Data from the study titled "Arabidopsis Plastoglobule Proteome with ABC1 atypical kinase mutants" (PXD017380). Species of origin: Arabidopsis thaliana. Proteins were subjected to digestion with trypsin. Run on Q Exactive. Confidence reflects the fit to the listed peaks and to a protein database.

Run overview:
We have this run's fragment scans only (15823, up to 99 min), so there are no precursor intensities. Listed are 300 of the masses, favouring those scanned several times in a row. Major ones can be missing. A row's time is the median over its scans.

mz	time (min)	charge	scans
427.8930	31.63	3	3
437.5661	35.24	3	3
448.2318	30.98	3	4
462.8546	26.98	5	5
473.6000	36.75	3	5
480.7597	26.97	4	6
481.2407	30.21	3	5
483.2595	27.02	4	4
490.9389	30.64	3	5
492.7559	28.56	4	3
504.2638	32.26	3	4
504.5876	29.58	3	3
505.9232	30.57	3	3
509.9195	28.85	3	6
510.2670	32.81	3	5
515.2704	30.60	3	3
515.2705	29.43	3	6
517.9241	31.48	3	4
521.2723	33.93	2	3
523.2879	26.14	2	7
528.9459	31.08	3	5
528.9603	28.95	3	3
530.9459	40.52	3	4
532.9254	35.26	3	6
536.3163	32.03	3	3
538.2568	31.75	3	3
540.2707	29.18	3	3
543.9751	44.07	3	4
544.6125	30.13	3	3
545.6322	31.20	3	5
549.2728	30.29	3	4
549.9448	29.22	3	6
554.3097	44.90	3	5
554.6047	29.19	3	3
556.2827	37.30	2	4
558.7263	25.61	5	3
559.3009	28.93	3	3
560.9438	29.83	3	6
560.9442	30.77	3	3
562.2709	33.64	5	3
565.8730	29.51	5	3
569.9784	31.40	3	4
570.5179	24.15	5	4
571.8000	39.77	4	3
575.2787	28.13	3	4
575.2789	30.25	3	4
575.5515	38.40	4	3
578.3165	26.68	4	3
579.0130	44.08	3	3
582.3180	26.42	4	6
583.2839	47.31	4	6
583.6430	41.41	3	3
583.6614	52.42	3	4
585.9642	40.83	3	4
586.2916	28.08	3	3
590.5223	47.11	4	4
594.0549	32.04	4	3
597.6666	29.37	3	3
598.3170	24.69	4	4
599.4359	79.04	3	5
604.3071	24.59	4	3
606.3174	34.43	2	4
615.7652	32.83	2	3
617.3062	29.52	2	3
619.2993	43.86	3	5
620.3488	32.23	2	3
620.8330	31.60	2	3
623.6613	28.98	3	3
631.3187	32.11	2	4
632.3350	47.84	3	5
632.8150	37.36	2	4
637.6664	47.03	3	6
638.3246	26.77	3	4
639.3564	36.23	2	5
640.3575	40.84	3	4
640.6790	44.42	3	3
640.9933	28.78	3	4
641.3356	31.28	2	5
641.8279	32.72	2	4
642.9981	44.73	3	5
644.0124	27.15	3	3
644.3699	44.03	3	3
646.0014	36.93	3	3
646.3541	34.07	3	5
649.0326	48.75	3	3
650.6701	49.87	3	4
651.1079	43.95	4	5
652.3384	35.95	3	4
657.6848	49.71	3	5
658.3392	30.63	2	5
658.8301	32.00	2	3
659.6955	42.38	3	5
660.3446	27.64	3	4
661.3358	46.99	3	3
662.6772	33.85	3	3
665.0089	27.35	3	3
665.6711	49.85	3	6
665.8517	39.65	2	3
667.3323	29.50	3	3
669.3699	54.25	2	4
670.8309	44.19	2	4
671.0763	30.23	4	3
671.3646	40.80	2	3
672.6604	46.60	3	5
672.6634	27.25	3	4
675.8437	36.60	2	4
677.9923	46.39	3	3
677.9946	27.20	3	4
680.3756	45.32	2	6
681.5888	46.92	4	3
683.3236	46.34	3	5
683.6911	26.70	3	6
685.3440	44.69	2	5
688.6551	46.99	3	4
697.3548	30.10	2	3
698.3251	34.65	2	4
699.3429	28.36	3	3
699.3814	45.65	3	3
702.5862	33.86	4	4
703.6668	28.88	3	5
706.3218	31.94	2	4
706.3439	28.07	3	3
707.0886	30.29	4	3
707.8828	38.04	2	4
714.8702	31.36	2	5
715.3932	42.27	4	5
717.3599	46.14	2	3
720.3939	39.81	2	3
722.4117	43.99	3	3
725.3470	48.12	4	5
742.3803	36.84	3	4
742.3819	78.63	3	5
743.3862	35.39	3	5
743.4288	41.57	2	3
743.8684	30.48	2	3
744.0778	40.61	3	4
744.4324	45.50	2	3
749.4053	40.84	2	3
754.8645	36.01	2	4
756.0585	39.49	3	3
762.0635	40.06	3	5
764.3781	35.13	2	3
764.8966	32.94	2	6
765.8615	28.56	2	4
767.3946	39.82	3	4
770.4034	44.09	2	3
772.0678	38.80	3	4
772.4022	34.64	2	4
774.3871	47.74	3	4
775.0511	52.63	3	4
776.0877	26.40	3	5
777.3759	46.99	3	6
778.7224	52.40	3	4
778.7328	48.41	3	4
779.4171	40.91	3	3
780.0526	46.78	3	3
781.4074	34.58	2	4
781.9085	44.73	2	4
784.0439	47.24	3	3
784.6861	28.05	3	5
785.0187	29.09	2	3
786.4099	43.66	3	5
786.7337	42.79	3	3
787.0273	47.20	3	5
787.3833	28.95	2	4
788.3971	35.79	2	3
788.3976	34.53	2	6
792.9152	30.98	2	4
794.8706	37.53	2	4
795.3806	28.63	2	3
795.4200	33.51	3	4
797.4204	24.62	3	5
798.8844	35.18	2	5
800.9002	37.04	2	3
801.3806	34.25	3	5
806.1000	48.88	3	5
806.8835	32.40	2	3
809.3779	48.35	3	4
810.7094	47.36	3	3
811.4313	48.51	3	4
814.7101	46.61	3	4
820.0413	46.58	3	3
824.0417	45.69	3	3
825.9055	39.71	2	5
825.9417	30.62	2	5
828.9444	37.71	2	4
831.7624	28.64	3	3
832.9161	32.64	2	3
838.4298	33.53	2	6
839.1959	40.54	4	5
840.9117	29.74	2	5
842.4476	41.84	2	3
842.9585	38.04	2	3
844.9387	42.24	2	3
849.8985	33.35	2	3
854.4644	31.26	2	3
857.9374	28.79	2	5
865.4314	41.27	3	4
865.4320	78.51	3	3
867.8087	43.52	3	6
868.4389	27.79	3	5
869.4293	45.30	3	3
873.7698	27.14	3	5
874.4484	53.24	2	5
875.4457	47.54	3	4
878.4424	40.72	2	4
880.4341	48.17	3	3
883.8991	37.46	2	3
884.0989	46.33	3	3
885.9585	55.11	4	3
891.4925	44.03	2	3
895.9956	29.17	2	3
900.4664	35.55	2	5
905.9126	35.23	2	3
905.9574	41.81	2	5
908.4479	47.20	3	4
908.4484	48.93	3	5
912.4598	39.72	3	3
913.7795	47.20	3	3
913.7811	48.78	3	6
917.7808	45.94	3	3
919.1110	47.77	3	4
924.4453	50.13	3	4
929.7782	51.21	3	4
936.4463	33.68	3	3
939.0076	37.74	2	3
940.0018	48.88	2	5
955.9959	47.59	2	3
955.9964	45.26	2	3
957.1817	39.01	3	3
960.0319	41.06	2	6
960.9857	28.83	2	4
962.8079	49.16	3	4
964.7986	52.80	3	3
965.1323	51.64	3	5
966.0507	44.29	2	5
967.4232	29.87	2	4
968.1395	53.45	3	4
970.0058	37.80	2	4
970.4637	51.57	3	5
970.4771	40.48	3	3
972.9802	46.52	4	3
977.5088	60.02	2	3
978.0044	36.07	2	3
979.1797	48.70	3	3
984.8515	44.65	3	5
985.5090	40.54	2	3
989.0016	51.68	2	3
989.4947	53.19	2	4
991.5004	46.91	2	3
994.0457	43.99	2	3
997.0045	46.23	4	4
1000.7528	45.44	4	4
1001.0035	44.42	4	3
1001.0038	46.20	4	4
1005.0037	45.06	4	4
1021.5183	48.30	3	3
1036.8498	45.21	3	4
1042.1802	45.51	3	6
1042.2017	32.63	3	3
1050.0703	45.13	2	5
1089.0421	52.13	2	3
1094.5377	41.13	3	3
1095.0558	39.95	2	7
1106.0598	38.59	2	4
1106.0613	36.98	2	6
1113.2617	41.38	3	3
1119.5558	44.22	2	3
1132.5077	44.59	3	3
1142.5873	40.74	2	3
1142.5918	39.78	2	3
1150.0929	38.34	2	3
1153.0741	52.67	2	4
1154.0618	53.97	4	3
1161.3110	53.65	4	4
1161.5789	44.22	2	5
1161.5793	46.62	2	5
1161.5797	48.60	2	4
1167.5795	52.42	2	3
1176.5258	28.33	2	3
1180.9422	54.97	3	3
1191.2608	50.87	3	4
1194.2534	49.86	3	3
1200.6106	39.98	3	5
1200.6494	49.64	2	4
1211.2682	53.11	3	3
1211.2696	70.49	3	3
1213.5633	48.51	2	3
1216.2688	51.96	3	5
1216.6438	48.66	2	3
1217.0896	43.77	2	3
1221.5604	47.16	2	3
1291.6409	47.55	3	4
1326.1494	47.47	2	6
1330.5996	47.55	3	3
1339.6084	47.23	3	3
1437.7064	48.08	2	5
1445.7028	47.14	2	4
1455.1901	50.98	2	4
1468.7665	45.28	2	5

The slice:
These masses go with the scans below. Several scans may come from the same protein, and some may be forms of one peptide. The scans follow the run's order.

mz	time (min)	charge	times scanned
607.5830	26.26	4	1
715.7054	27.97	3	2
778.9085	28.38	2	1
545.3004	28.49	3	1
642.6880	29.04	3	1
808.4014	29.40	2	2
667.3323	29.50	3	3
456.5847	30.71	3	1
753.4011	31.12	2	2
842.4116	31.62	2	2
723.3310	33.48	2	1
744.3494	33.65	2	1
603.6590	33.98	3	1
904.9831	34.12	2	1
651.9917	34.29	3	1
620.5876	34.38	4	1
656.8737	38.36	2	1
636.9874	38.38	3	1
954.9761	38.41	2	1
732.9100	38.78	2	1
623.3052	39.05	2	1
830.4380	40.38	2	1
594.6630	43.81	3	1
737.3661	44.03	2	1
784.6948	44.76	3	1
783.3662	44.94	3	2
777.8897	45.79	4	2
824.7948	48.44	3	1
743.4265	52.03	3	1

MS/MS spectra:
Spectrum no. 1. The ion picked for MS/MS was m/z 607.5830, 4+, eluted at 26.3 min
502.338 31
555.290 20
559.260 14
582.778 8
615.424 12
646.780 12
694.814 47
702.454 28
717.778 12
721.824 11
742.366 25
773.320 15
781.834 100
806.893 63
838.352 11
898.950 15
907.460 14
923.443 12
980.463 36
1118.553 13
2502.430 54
Peak labels:
- 502.338: y4
- 615.424: y5
- 702.454: y6
- 742.366: b13^2+
- 806.893: b14^2+
Proposed peptide: LVQHQPTQHPTSEELSIGK[Carbamidomethyl]IK (confidence 35%)
Source protein: Small COPII coat GTPase SAR1A (SAR1A, O04834) (or a close relative), if the peptide is right

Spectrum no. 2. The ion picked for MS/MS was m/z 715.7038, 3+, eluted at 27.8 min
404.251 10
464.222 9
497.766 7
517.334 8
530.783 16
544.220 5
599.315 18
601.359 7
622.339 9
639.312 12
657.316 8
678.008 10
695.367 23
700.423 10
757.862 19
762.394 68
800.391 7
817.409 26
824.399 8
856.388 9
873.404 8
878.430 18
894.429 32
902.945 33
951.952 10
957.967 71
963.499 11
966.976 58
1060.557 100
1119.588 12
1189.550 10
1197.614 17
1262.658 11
Peak labels:
- 404.251: y4
- 517.334: y5
- 530.783: y10^2+
- 599.315: y11^2+
- 622.339: b5
- 678.008: y18^3+
- 762.394: y14^2+
- 817.409: y15-H2O^2+
- 894.429: y16-NH3^2+
- 902.945: y16^2+
- 957.967: y17-H2O^2+
- 963.499: y9
- 966.976: y17^2+
- 1060.557: y10
- 1197.614: y11
Proposed peptide: LVQH[Oxidation]QPTQHPTSEELSIGK (confidence 40%)
Source protein: Small COPII coat GTPase SAR1A (SAR1A, O04834) (or a close relative), if the peptide is right

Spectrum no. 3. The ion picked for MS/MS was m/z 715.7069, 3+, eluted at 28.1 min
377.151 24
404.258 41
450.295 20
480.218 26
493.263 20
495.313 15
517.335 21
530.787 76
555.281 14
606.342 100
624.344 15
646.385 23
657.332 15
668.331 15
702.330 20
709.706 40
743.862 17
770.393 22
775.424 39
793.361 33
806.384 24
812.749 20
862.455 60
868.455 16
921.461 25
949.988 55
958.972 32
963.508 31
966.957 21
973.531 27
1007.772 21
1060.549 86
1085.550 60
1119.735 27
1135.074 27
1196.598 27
Peak labels:
- 404.258: y4
- 517.335: y5
- 530.787: y10^2+
- 606.342: b5
- 646.385: y6
- 709.706: prec-H2O^3+
- 770.393: y14^2+
- 775.424: y7
- 806.384: b14-NH3^2+
- 862.455: y8
- 963.508: y9
- 966.957: y17^2+
- 1060.549: y10
- 1085.550: b9
- 1196.598: y11-NH3
Proposed peptide: LVQHQPTQH[Oxidation]PTSEELSIGK (confidence 45%); LVQHQP[Oxidation]TQHPTSEELSIGK (confidence 30%)
The peaks do not settle the modification site.
Source protein: Small COPII coat GTPase SAR1A (SAR1A, O04834) (or a close relative), if the peptide is right

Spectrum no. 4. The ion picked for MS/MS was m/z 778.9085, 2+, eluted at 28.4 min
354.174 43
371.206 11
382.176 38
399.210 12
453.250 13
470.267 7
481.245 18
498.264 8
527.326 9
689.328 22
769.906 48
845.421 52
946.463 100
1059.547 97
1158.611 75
Peak labels:
- 382.176: b5-NH3
- 481.245: b6-NH3
- 498.264: b6
- 689.328: y8
- 769.906: prec-H2O^2+
- 845.421: y10
- 946.463: y11
- 1059.547: y12
- 1158.611: y13
Proposed peptide: QGGGVVITGVDGGGNAAK (confidence 90%)
Source protein: Rubredoxin family protein (AN1_LOCUS22495, A0A5S9Y595)

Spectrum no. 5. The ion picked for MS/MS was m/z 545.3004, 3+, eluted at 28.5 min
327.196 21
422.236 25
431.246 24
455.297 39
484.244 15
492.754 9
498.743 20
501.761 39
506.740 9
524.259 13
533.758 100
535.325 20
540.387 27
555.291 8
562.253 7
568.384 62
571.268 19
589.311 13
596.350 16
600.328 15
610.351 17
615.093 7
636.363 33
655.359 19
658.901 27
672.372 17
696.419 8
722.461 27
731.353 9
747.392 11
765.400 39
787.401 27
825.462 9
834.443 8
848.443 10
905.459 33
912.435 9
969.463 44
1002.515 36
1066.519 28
Peak labels:
- 455.297: b5
- 501.761: y10-CH4SO^2+
- 533.758: y10^2+
- 540.387: a6
- 568.384: b6
- 636.363: y6
- 722.461: b8
- 747.392: y7-H2O
- 765.400: y7
- 848.443: y8-CH4SO
- 905.459: y9-CH4SO
- 912.435: y8
- 969.463: y9
- 1002.515: y10-CH4SO
- 1066.519: y10
Proposed peptide: KIAAALPGM[Oxidation]ETLSSTK (confidence 90%)
Source protein: Ras-related protein RABH1b (RABH1B, O80501) (or a close relative)

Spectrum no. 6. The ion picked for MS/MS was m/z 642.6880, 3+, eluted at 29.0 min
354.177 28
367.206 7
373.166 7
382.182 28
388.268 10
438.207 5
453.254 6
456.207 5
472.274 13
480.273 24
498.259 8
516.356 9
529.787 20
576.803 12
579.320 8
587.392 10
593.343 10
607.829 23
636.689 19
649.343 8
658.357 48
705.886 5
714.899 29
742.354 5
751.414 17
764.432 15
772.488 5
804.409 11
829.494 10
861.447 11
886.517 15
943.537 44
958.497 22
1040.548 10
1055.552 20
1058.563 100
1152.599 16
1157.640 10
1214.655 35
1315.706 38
Compared with scan 4, this peptide measures about 369.24 Da heavier. Moved by the same mass: that scan's y8 to 1058.563 (y12 here), y10 to 1214.655 (y14 here), y11 to 1315.706 (y15 here).
Peak labels:
- 472.274: y11^2+
- 516.356: y5
- 529.787: y12^2+
- 579.320: y13^2+
- 587.392: y6
- 593.343: b7-H2O
- 607.829: y14^2+
- 636.689: prec-H2O^3+
- 658.357: y15^2+
- 705.886: y16-H2O^2+
- 714.899: y16^2+
- 751.414: b9-H2O
- 764.432: y17^2+
- 829.494: y9
- 886.517: y10
- 943.537: y11
- 1040.548: b12
- 1058.563: y12
- 1157.640: y13
- 1214.655: y14
- 1315.706: y15
Proposed peptide: QGGGVVITGVDGGGNAAKAGLK (confidence 99%)
Source protein: Rubredoxin family protein (AN1_LOCUS22495, A0A5S9Y595)

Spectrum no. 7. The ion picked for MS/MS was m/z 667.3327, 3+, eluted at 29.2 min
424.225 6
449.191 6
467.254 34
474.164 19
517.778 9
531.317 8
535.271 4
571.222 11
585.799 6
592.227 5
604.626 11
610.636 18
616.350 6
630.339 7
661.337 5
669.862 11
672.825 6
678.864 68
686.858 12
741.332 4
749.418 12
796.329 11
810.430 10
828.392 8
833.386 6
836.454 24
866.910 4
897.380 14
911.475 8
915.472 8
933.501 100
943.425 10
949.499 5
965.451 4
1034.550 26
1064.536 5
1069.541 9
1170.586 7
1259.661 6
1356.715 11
Peak labels:
- 467.254: y8^2+
- 517.778: y9^2+
- 531.317: y4
- 571.222: int. PNM[Oxidation]DP
- 630.339: y11^2+
- 661.337: prec-H2O^3+
- 669.862: y12-H2O^2+
- 678.864: y12^2+
- 741.332: b7
- 749.418: y6
- 836.454: y7
- 866.910: y15^2+
- 933.501: y8
- 1034.550: y9
- 1259.661: y11
- 1356.715: y12
Proposed peptide: VAPNM[Oxidation]DPPQTPSAFMKPR (confidence 85%)
Source protein: ATP synthase subunit delta', mitochondrial (At5g47030, Q96252)

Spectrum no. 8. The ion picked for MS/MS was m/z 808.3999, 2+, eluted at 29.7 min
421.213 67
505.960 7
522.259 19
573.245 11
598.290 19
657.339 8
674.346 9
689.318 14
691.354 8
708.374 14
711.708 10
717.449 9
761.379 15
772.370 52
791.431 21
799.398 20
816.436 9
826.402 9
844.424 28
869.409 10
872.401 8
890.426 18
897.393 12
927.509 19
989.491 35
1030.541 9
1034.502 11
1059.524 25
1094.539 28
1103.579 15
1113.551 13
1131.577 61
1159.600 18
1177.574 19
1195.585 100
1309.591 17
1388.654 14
Peak labels:
- 421.213: y4
- 522.259: y5
- 598.290: b11^2+
- 657.339: b6
- 708.374: b7-CH4SO
- 772.370: b7
- 799.398: prec-H2O^2+
- 826.402: y8-H2O
- 844.424: y8
- 1030.541: b10-CH4SO
- 1094.539: b10
- 1177.574: b11-H2O
- 1195.585: b11
Proposed peptide: KVAPNM[Oxidation]DPPQTPSAF (confidence 70%); KVAP[Oxidation]NMDPPQTPSAF (confidence 10%)
The peaks do not settle the modification site.
Source protein: ATP synthase subunit delta', mitochondrial (At5g47030, Q96252), if the peptide is right

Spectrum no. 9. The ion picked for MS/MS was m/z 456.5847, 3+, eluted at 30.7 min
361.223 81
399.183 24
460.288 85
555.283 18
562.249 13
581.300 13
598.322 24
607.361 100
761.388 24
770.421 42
Peak labels:
- 361.223: y3
- 460.288: y4
- 581.300: b6-NH3
- 598.322: b6
- 607.361: y5
- 761.388: b7
- 770.421: y6
Proposed peptide: AKPDSVYFVVSR (confidence 90%)
Source protein: Rubredoxin family protein (AN1_LOCUS22495, A0A5S9Y595)

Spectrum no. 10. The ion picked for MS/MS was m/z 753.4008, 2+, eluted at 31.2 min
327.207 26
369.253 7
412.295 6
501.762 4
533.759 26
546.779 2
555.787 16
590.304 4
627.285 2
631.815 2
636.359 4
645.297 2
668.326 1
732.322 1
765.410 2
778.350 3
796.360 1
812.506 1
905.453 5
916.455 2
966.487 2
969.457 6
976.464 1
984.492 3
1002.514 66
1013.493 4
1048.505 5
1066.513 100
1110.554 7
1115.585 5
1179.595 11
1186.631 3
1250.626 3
Relative to scan 5, this peptide measures about 128.09 Da lighter. Recurring here: that scan's y6, y7, y9, y10 and y10^2+. Moved by the same mass: that scan's b5 to 327.207 (b4 here).
Peak labels:
- 327.207: b4
- 501.762: y10-CH4SO^2+
- 533.759: y10^2+
- 590.304: y11^2+
- 636.359: y6
- 645.297: int. PGM[Oxidation]ETL
- 765.410: y7
- 969.457: y9
- 1002.514: y10-CH4SO
- 1048.505: y10-H2O
- 1066.513: y10
- 1179.595: y11
- 1186.631: y12-CH4SO
- 1250.626: y12
Proposed peptide: IAAALPGM[Oxidation]ETLSSTK (confidence 90%)
Source protein: Ras-related protein RABH1b (RABH1B, O80501) (or a close relative)

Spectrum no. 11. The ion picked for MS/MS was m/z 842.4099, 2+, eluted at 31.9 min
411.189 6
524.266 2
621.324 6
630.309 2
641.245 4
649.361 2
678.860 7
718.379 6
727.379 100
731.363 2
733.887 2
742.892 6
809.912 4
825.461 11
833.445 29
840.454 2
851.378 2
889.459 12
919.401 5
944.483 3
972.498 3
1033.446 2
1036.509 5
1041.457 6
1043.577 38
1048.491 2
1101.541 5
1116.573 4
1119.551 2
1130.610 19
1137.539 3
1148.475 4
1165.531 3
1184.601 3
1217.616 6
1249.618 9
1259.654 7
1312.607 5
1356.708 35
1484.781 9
Peak labels:
- 411.189: int. PPES
- 621.324: y13-H2O^2+
- 641.245: b6
- 649.361: y7
- 678.860: y14^2+
- 718.379: y8-H2O
- 727.379: y15^2+
- 833.445: y9
- 851.378: b8
- 1043.577: y11
- 1130.610: y12
- 1259.654: y13
- 1356.708: y14
Proposed peptide: DDPPESPLPSSSSALGK (confidence 90%)
Source protein: Protein RESISTANCE TO PHYTOPHTHORA 1, chloroplastic (RPH1, Q9ZU82)
Likely co-fragmented peptide: AQPGLTATNVNVDEVR (2+, m/z 842.44): y8 944.483, y10 1116.573, y11 1217.616, y14 1484.781

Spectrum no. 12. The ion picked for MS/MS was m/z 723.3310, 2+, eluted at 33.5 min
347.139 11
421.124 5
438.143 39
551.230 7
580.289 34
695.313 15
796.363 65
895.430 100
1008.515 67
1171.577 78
Peak labels:
- 438.143: b3
- 551.230: b4
- 580.289: y6
- 695.313: y7
- 796.363: y8
- 895.430: y9
- 1008.515: y10
- 1171.577: y11
Proposed peptide: NC[Carbamidomethyl]YIVTDGFSGGR (confidence 99%)
Source protein: Calcium sensing receptor, chloroplastic (CAS, Q9FN48)

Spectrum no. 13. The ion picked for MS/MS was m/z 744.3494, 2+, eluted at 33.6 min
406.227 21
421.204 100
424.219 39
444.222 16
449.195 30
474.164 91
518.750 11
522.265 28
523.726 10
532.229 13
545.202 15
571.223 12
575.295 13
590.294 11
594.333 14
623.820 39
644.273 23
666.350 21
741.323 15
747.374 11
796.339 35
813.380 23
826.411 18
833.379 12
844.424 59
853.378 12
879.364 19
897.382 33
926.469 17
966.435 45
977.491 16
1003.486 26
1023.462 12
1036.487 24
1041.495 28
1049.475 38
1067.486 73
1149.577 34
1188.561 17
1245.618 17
Relative to scan 7, the neutral mass is about 512.29 Da lighter. Shared peaks include that scan's b7. Shifted by that mass: that scan's y8 to 421.204 (y4 here), y9 to 522.265 (y5 here), y11 to 747.374 (y7 here), y12 to 844.424 (y8 here).
Peak labels:
- 421.204: y4
- 424.219: int. PPQT
- 474.164: int. PNM[Oxidation]D
- 522.265: y5
- 571.223: int. PNM[Oxidation]DP
- 644.273: b6
- 741.323: b7
- 747.374: y7
- 826.411: y8-H2O
- 844.424: y8
- 966.435: b9
- 1003.486: b10-CH4SO
- 1049.475: b10-H2O
- 1067.486: b10
Proposed peptide: VAPNM[Oxidation]DPPQTPSAF (confidence 65%); VAP[Oxidation]NMDPPQTPSAF (confidence 10%)
The peaks do not settle the modification site.
Source protein: ATP synthase subunit delta', mitochondrial (At5g47030, Q96252), if the peptide is right

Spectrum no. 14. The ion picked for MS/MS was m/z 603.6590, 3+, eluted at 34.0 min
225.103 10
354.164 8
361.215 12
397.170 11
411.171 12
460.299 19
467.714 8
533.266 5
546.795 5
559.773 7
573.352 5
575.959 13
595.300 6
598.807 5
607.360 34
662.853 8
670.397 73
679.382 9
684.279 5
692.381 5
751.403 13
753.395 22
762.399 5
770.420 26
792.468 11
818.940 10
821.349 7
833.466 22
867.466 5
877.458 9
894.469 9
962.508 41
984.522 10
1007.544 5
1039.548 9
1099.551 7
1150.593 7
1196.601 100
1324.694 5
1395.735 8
Against scan 9, the neutral mass is about 441.22 Da heavier. Shared peaks include scan 9's y5 and y6. Moved by the same mass: scan 9's b6 to 1039.548 (b10 here).
Peak labels:
- 598.807: y10^2+
- 607.360: y5
- 662.853: y11^2+
- 753.395: y6-NH3
- 762.399: y13^2+
- 770.420: y6
- 818.940: y14^2+
- 984.522: y8
- 1039.548: b10
- 1099.551: y9
- 1196.601: y10
- 1324.694: y11
- 1395.735: y12
Proposed peptide: TAIQAKPDS[Formyl]VYFVVSR (confidence 75%)
Source protein: Rubredoxin family protein (AN1_LOCUS22495, A0A5S9Y595), if the peptide is right

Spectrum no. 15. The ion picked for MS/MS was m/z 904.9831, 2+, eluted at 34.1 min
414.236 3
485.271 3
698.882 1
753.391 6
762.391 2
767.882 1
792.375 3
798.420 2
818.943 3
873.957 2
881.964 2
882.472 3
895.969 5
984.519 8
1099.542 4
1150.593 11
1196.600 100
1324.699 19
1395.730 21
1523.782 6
Peak labels:
- 414.236: b4
- 485.271: b5
- 753.391: y13-H2O^2+
- 762.391: y13^2+
- 798.420: y6
- 818.943: y14^2+
- 895.969: prec-H2O^2+
- 984.519: y8
- 1099.542: y9
- 1196.600: y10
- 1324.699: y11
- 1395.730: y12
- 1523.782: y13
Proposed peptide: TAIQAKPDSVYFVVS[Formyl]R (confidence 75%); TAIQAKPDS[Formyl]VYFVVSR (confidence 5%)
The peaks do not settle the modification site.
Source protein: Rubredoxin family protein (AN1_LOCUS22495, A0A5S9Y595), if the peptide is right

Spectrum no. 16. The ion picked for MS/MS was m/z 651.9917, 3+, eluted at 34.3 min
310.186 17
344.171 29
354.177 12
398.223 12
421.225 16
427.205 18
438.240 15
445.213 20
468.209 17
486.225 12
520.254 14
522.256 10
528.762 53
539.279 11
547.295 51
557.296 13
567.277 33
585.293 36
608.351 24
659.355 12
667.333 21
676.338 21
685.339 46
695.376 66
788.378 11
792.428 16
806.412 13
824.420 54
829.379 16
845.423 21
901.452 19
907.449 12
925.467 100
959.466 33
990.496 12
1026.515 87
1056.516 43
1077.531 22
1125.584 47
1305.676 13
Peak labels:
- 438.240: y3
- 445.213: int. PM[Oxidation]VT
- 468.209: b4-H2O
- 486.225: b4
- 557.296: a5
- 567.277: b5-H2O
- 585.293: b5
- 608.351: y5
- 676.338: y12-H2O^2+
- 685.339: y12^2+
- 695.376: y6
- 806.412: y7-H2O
- 824.420: y7
- 829.379: b7
- 907.449: y8-H2O
- 925.467: y8
- 1026.515: y9
- 1125.584: y10
- 1305.676: y12-CH4SO
Proposed peptide: ELENVPM[Oxidation]VTTESGLQYK (confidence 99%)
Source protein: Peptidyl-prolyl cis-trans isomerase FKBP16-3, chloroplastic (FKBP16-3, O22870)

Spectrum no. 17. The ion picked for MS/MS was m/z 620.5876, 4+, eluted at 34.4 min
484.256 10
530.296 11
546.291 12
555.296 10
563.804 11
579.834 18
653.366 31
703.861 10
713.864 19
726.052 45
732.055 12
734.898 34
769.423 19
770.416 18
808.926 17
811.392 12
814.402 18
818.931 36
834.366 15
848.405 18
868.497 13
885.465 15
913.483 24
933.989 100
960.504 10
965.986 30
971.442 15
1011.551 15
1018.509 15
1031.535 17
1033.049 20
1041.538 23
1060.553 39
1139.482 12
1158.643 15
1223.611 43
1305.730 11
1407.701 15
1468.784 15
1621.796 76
Peak labels:
- 530.296: y10^2+
- 579.834: y11^2+
- 653.366: y12^2+
- 732.055: y20^3+
- 734.898: y13^2+
- 818.931: y15-H2O^2+
- 885.465: y16^2+
- 933.989: y17^2+
- 960.504: y9
- 1011.551: b10
- 1158.643: y11
- 1305.730: y12
- 1468.784: y13
Proposed peptide: TAIQAKPDSVYFVVSRGAEVDVK (confidence 90%)
Source protein: Rubredoxin family protein (AN1_LOCUS22495, A0A5S9Y595)

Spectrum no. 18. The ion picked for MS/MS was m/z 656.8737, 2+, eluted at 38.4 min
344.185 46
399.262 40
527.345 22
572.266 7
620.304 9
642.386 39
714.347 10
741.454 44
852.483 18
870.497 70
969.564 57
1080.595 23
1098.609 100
Peak labels:
- 344.185: b3
- 399.262: y4
- 642.386: y6
- 741.454: y7
- 852.483: y8-H2O
- 870.497: y8
- 969.564: y9
- 1080.595: y10-H2O
- 1098.609: y10
Proposed peptide: TIEVEVDKPLGL (confidence 99%)
Source protein: Rubredoxin family protein (AN1_LOCUS22495, A0A5S9Y595)

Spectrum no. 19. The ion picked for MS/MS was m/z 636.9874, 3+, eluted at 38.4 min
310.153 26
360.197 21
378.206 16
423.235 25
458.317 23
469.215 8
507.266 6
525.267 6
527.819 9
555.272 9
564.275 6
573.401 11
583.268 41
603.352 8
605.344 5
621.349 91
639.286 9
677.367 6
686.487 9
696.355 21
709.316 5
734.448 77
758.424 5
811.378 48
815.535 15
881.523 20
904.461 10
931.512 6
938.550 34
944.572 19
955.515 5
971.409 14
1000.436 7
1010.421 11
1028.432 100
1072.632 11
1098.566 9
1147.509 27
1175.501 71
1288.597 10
Peak labels:
- 310.153: b3
- 378.206: int. IYT
- 423.235: b4
- 555.272: a5
- 583.268: b5
- 603.352: y5-H2O
- 696.355: b6
- 734.448: y6
- 811.378: b7
- 881.523: y7
- 938.550: y8
- 971.409: b8
- 1000.436: a9
- 1010.421: b9-H2O
- 1028.432: b9
- 1098.566: y9
- 1147.509: a10
- 1175.501: b10
- 1288.597: b11
Proposed peptide: ATHIC[Carbamidomethyl]LDC[Carbamidomethyl]GFIYTLPK (confidence 99%)
Source protein: Rubredoxin family protein (AN1_LOCUS22495, A0A5S9Y595)

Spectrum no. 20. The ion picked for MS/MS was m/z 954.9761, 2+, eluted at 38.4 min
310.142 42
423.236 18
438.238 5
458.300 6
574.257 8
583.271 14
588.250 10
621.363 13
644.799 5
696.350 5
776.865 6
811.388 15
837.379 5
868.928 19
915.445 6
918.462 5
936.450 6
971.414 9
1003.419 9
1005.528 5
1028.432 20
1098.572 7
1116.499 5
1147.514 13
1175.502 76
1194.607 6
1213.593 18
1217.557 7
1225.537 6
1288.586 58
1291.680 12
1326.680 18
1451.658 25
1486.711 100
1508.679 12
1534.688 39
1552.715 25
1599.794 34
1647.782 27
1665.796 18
The same neutral mass as scan 19, at another charge and at about the same time. Shared peaks include scan 19's b5, b6, b7, b8, b9, b10, b11 and y9.
Peak labels:
- 423.236: b4
- 458.300: y4
- 583.271: b5
- 588.250: b10^2+
- 621.363: y5
- 644.799: b11^2+
- 696.350: b6
- 776.865: b13^2+
- 811.388: b7
- 868.928: y14^2+
- 971.414: b8
- 1028.432: b9
- 1098.572: y9
- 1147.514: a10
- 1175.502: b10
- 1213.593: y10
- 1288.586: b11
- 1326.680: y11
- 1451.658: b12
- 1486.711: y12
- 1534.688: b13-H2O
- 1552.715: b13
- 1599.794: y13
- 1647.782: b14-H2O
- 1665.796: b14
Proposed peptide: ATHIC[Carbamidomethyl]LDC[Carbamidomethyl]GFIYTLPK (confidence 99%)
Source protein: Rubredoxin family protein (AN1_LOCUS22495, A0A5S9Y595)

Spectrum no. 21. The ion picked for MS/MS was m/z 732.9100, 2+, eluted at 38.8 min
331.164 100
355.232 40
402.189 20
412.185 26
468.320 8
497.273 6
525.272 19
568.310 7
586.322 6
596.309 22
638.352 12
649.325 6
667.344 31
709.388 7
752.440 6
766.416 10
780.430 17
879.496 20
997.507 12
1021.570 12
Peak labels:
- 331.164: y3
- 355.232: b3
- 412.185: int. PQGE
- 468.320: b4
- 525.272: int. PQGEL
- 568.310: y6-H2O
- 586.322: y6
- 596.309: int. PQGELA
- 879.496: b8
- 997.507: y10
Proposed peptide: IIQLPQGELAAPTN (confidence 80%)
Source protein: ATP synthase subunit a, chloroplastic (atpI, P56758), if the peptide is right

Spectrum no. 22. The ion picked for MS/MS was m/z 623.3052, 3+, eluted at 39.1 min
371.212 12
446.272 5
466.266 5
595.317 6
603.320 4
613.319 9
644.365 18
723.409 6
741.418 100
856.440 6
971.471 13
Peak labels:
- 371.212: y7^2+
- 644.365: y6
- 723.409: y7-H2O
- 741.418: y7
Proposed peptide: LM[Oxidation]EIM[Oxidation]DQSFPELGLGR (confidence 60%)
Source protein: Berberine bridge enzyme-like 6 (FOX4, Q9FZC7), if the peptide is right

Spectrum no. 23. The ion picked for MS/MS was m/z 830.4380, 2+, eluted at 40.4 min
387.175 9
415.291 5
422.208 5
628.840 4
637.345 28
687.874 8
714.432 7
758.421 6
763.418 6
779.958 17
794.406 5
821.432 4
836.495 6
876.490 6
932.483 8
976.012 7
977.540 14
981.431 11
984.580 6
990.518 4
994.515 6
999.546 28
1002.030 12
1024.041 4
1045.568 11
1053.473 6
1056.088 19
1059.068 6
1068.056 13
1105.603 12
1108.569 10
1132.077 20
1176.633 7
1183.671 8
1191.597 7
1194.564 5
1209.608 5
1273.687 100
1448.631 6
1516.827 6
Peak labels:
- 422.208: y3
- 628.840: y11-NH3^2+
- 637.345: y11^2+
- 687.874: y12^2+
- 821.432: prec-H2O^2+
- 876.490: y7
- 977.540: y8
- 1105.603: y9
- 1108.569: b11-NH3
- 1176.633: y10
- 1273.687: y11
Proposed peptide: GDLTPAQTLDLLC[Propionamide]TK (confidence 75%)
Source protein: Calcium sensing receptor, chloroplastic (CAS, Q9FN48), if the peptide is right

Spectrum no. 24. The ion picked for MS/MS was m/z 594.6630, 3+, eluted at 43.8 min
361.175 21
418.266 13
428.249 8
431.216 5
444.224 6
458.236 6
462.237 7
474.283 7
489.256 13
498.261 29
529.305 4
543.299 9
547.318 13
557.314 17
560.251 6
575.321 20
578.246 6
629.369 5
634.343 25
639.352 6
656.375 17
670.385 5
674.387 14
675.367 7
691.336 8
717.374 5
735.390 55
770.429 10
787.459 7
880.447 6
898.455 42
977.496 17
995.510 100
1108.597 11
Peak labels:
- 418.266: y4
- 428.249: b4
- 431.216: int. TSEL
- 462.237: int. TVNF
- 489.256: y9-H2O^2+
- 498.261: y9^2+
- 529.305: y5-H2O
- 547.318: y5
- 557.314: b5-H2O
- 575.321: b5
- 578.246: int. PYTSE
- 634.343: y6
- 656.375: b6-H2O
- 674.387: b6
- 691.336: int. PYTSEL
- 717.374: y7-H2O
- 735.390: y7
- 787.459: b7
- 880.447: y8-H2O
- 898.455: y8
- 977.496: y9-H2O
- 995.510: y9
- 1108.597: y10
Proposed peptide: LTVNFVLPYTSELTGK (confidence 99%)
Source protein: ATP synthase subunit delta', mitochondrial (At5g47030, Q96252)

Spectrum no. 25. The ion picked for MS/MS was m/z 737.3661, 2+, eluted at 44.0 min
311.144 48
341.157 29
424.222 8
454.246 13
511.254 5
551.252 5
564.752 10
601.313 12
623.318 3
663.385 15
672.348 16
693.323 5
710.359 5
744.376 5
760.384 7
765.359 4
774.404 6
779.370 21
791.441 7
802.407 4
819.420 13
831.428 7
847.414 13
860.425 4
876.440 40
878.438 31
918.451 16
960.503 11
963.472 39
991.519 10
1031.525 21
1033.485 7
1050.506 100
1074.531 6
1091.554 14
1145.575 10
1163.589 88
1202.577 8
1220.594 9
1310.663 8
Peak labels:
- 311.144: b2
- 341.157: y3
- 424.222: b3
- 454.246: y4
- 511.254: b4
- 601.313: y5
- 672.348: y6
- 819.420: y7
- 876.440: y8
- 963.472: y9
- 1033.485: y10-NH3
- 1050.506: y10
- 1145.575: y11-H2O
- 1163.589: y11
- 1310.663: y12
Proposed peptide: YFLSSGFAFLHAN (confidence 99%)
Source protein: ATP synthase subunit delta', mitochondrial (At5g47030, Q96252)

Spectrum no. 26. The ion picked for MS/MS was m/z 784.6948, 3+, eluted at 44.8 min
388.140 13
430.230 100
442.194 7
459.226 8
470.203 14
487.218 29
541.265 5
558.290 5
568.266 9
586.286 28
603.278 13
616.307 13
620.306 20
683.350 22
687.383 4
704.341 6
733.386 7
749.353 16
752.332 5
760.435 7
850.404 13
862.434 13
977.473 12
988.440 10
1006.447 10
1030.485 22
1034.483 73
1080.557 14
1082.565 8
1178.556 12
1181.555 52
Peak labels:
- 430.230: y4
- 459.226: a5
- 487.218: b5
- 558.290: a6
- 568.266: b6-H2O
- 586.286: b6
- 603.278: y5-NH3
- 620.306: y5
- 733.386: y6
- 749.353: b7
- 850.404: b8
- 862.434: y7
- 977.473: y8
- 1006.447: b10-H2O
- 1034.483: y9
- 1181.555: y10
Proposed peptide: SGDQVVYTSSFFGDELW[Trp->Kynurenin]PADK (confidence 90%)
Source protein: Rubredoxin family protein (AN1_LOCUS22495, A0A5S9Y595)

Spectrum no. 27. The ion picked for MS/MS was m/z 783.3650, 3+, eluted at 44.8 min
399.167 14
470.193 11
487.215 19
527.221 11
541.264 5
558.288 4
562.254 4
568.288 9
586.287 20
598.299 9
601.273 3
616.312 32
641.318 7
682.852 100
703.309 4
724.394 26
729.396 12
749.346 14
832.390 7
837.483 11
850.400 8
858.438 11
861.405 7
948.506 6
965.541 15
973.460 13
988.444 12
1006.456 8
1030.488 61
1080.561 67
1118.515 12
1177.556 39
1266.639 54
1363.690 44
Compared with scan 26, this peptide measures about 3.99 Da lighter. The peaks in common include scan 26's b5, b6, b7 and b8. Moved by the same mass: scan 26's y5 to 616.312, y6 to 729.396, y7 to 858.438, y9 to 1030.488, y10 to 1177.556.
Peak labels:
- 470.193: b5-NH3
- 487.215: b5
- 558.288: a6
- 586.287: b6
- 598.299: y5-H2O
- 616.312: y5
- 729.396: y6
- 749.346: b7
- 832.390: b8-H2O
- 850.400: b8
- 858.438: y7
- 973.460: y8
- 1006.456: b10-H2O
- 1030.488: y9
- 1177.556: y10
Proposed peptide: SGDQVVYTSSFFGDELWPADK (confidence 99%)
Source protein: Rubredoxin family protein (AN1_LOCUS22495, A0A5S9Y595)

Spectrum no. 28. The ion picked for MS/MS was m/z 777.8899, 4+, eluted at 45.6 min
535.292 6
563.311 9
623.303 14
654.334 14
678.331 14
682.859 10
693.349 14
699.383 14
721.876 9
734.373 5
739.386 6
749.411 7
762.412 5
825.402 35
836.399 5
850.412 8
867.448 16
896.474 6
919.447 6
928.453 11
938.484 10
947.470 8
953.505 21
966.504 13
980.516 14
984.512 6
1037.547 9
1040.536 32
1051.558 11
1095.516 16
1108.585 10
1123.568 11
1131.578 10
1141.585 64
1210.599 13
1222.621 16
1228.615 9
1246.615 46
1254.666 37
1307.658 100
Peak labels:
- 535.292: b6
- 563.311: y5
- 654.334: y12^2+
- 678.331: y6
- 739.386: b8
- 825.402: y7
- 850.412: b9-NH3
- 867.448: b9
- 938.484: y8
- 966.504: b10
- 1037.547: b11
- 1108.585: b12
- 1123.568: y10
- 1210.599: y11
- 1222.621: b13
- 1307.658: y12
Proposed peptide: GPSPPVGFQVAANYVAM[Oxidation]VPSGQIFDSSLEK (confidence 90%)
Source protein: Peptidyl-prolyl cis-trans isomerase FKBP16-3, chloroplastic (FKBP16-3, O22870)

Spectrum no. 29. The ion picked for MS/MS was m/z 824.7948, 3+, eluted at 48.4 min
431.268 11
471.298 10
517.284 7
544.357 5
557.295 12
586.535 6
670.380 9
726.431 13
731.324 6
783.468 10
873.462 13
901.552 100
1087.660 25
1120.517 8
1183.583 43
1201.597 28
Peak labels:
- 431.268: y4
- 471.298: int. PFLI
- 557.295: b5
- 670.380: b6
- 783.468: b7
- 901.552: y8
- 1087.660: y10
- 1183.583: b11-H2O
- 1201.597: b11
Proposed peptide: KELDALLSDESLASVPFLILGNK (confidence 90%)
Source protein: Small COPII coat GTPase SAR1A (SAR1A, O04834)

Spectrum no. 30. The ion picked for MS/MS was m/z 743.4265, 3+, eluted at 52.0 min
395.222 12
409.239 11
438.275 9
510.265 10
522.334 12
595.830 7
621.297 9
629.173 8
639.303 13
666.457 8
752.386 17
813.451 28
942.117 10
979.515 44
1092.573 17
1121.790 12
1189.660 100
Peak labels:
- 395.222: y3
- 438.275: int. LPIN
- 510.265: y4
- 522.334: int. PTPIL
- 621.297: y5-H2O
- 639.303: y5
- 752.386: y6
- 813.451: b7
- 979.515: y8
- 1092.573: y9
- 1189.660: y10
Proposed peptide: YIQPTPILLPINILEDFTK (confidence 90%)
Source protein: ATP synthase subunit a, chloroplastic (atpI, P56758)

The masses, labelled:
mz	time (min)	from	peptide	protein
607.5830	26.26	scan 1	LVQHQPTQHPTSEELSIGK[Carbamidomethyl]IK (only a guess)	SAR1A (or a close relative), if the peptide is right
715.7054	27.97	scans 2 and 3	LVQHQPTQH[Oxidation]PTSEELSIGK (only a guess)	SAR1A (or a close relative), if the peptide is right
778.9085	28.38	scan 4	QGGGVVITGVDGGGNAAK	Rubredoxin family protein (A0A5S9Y595)
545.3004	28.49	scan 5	KIAAALPGM[Oxidation]ETLSSTK	RABH1B (or a close relative)
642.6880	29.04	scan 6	QGGGVVITGVDGGGNAAKAGLK	Rubredoxin family protein (A0A5S9Y595)
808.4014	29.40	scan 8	KVAPNM[Oxidation]DPPQTPSAF (uncertain)	At5g47030, if the peptide is right
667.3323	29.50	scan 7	VAPNM[Oxidation]DPPQTPSAFMKPR	At5g47030
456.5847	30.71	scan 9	AKPDSVYFVVSR	Rubredoxin family protein (A0A5S9Y595)
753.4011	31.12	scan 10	IAAALPGM[Oxidation]ETLSSTK	RABH1B (or a close relative)
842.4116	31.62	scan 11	DDPPESPLPSSSSALGK	RPH1
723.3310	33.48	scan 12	NC[Carbamidomethyl]YIVTDGFSGGR	CAS
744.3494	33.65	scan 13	VAPNM[Oxidation]DPPQTPSAF (uncertain)	At5g47030, if the peptide is right
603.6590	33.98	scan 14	TAIQAKPDS[Formyl]VYFVVSR (uncertain)	Rubredoxin family protein (A0A5S9Y595), if the peptide is right
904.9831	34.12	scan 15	TAIQAKPDSVYFVVS[Formyl]R (uncertain)	Rubredoxin family protein (A0A5S9Y595), if the peptide is right
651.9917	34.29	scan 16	ELENVPM[Oxidation]VTTESGLQYK	FKBP16-3
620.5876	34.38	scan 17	TAIQAKPDSVYFVVSRGAEVDVK	Rubredoxin family protein (A0A5S9Y595)
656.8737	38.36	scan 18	TIEVEVDKPLGL	Rubredoxin family protein (A0A5S9Y595)
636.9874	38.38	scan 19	ATHIC[Carbamidomethyl]LDC[Carbamidomethyl]GFIYTLPK	Rubredoxin family protein (A0A5S9Y595)
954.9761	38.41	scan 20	ATHIC[Carbamidomethyl]LDC[Carbamidomethyl]GFIYTLPK	Rubredoxin family protein (A0A5S9Y595)
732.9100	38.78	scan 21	IIQLPQGELAAPTN (uncertain)	atpI, if the peptide is right
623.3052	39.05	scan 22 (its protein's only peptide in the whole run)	LM[Oxidation]EIM[Oxidation]DQSFPELGLGR (uncertain)	FOX4, if the peptide is right (rests on one peptide)
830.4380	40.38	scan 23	GDLTPAQTLDLLC[Propionamide]TK (uncertain)	CAS, if the peptide is right
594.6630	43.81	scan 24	LTVNFVLPYTSELTGK	At5g47030
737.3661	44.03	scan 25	YFLSSGFAFLHAN	At5g47030
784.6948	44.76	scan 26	SGDQVVYTSSFFGDELW[Trp->Kynurenin]PADK	Rubredoxin family protein (A0A5S9Y595)
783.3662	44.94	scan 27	SGDQVVYTSSFFGDELWPADK	Rubredoxin family protein (A0A5S9Y595)
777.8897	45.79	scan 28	GPSPPVGFQVAANYVAM[Oxidation]VPSGQIFDSSLEK	FKBP16-3
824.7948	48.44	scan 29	KELDALLSDESLASVPFLILGNK	SAR1A
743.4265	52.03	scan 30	YIQPTPILLPINILEDFTK	atpI

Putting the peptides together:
- Scans 4, 6, 9, 17, 18, 19, 20, 26 and 27: 7 peptides of Rubredoxin family protein (AN1_LOCUS22495, A0A5S9Y595). These scans cover residues 85-96, 102-144, 150-172 and 195-210 of its 271 residues. Scans 14 and 15 may belong here too.
- Scans 5 and 10: 2 peptides of Ras-related protein RABH1b (RABH1B, O80501). These scans cover residues 165-180 of its 208 residues. Each could also come from a close relative.
- Scans 7, 24 and 25: 3 peptides of ATP synthase subunit delta', mitochondrial (At5g47030, Q96252). These scans cover residues 45-62, 73-88 and 131-143 of its 203 residues. Scans 8 and 13 may belong here too.
- Scans 16 and 28: 2 peptides of Peptidyl-prolyl cis-trans isomerase FKBP16-3, chloroplastic (FKBP16-3, O22870). These scans cover residues 95-111 and 118-147 of its 223 residues.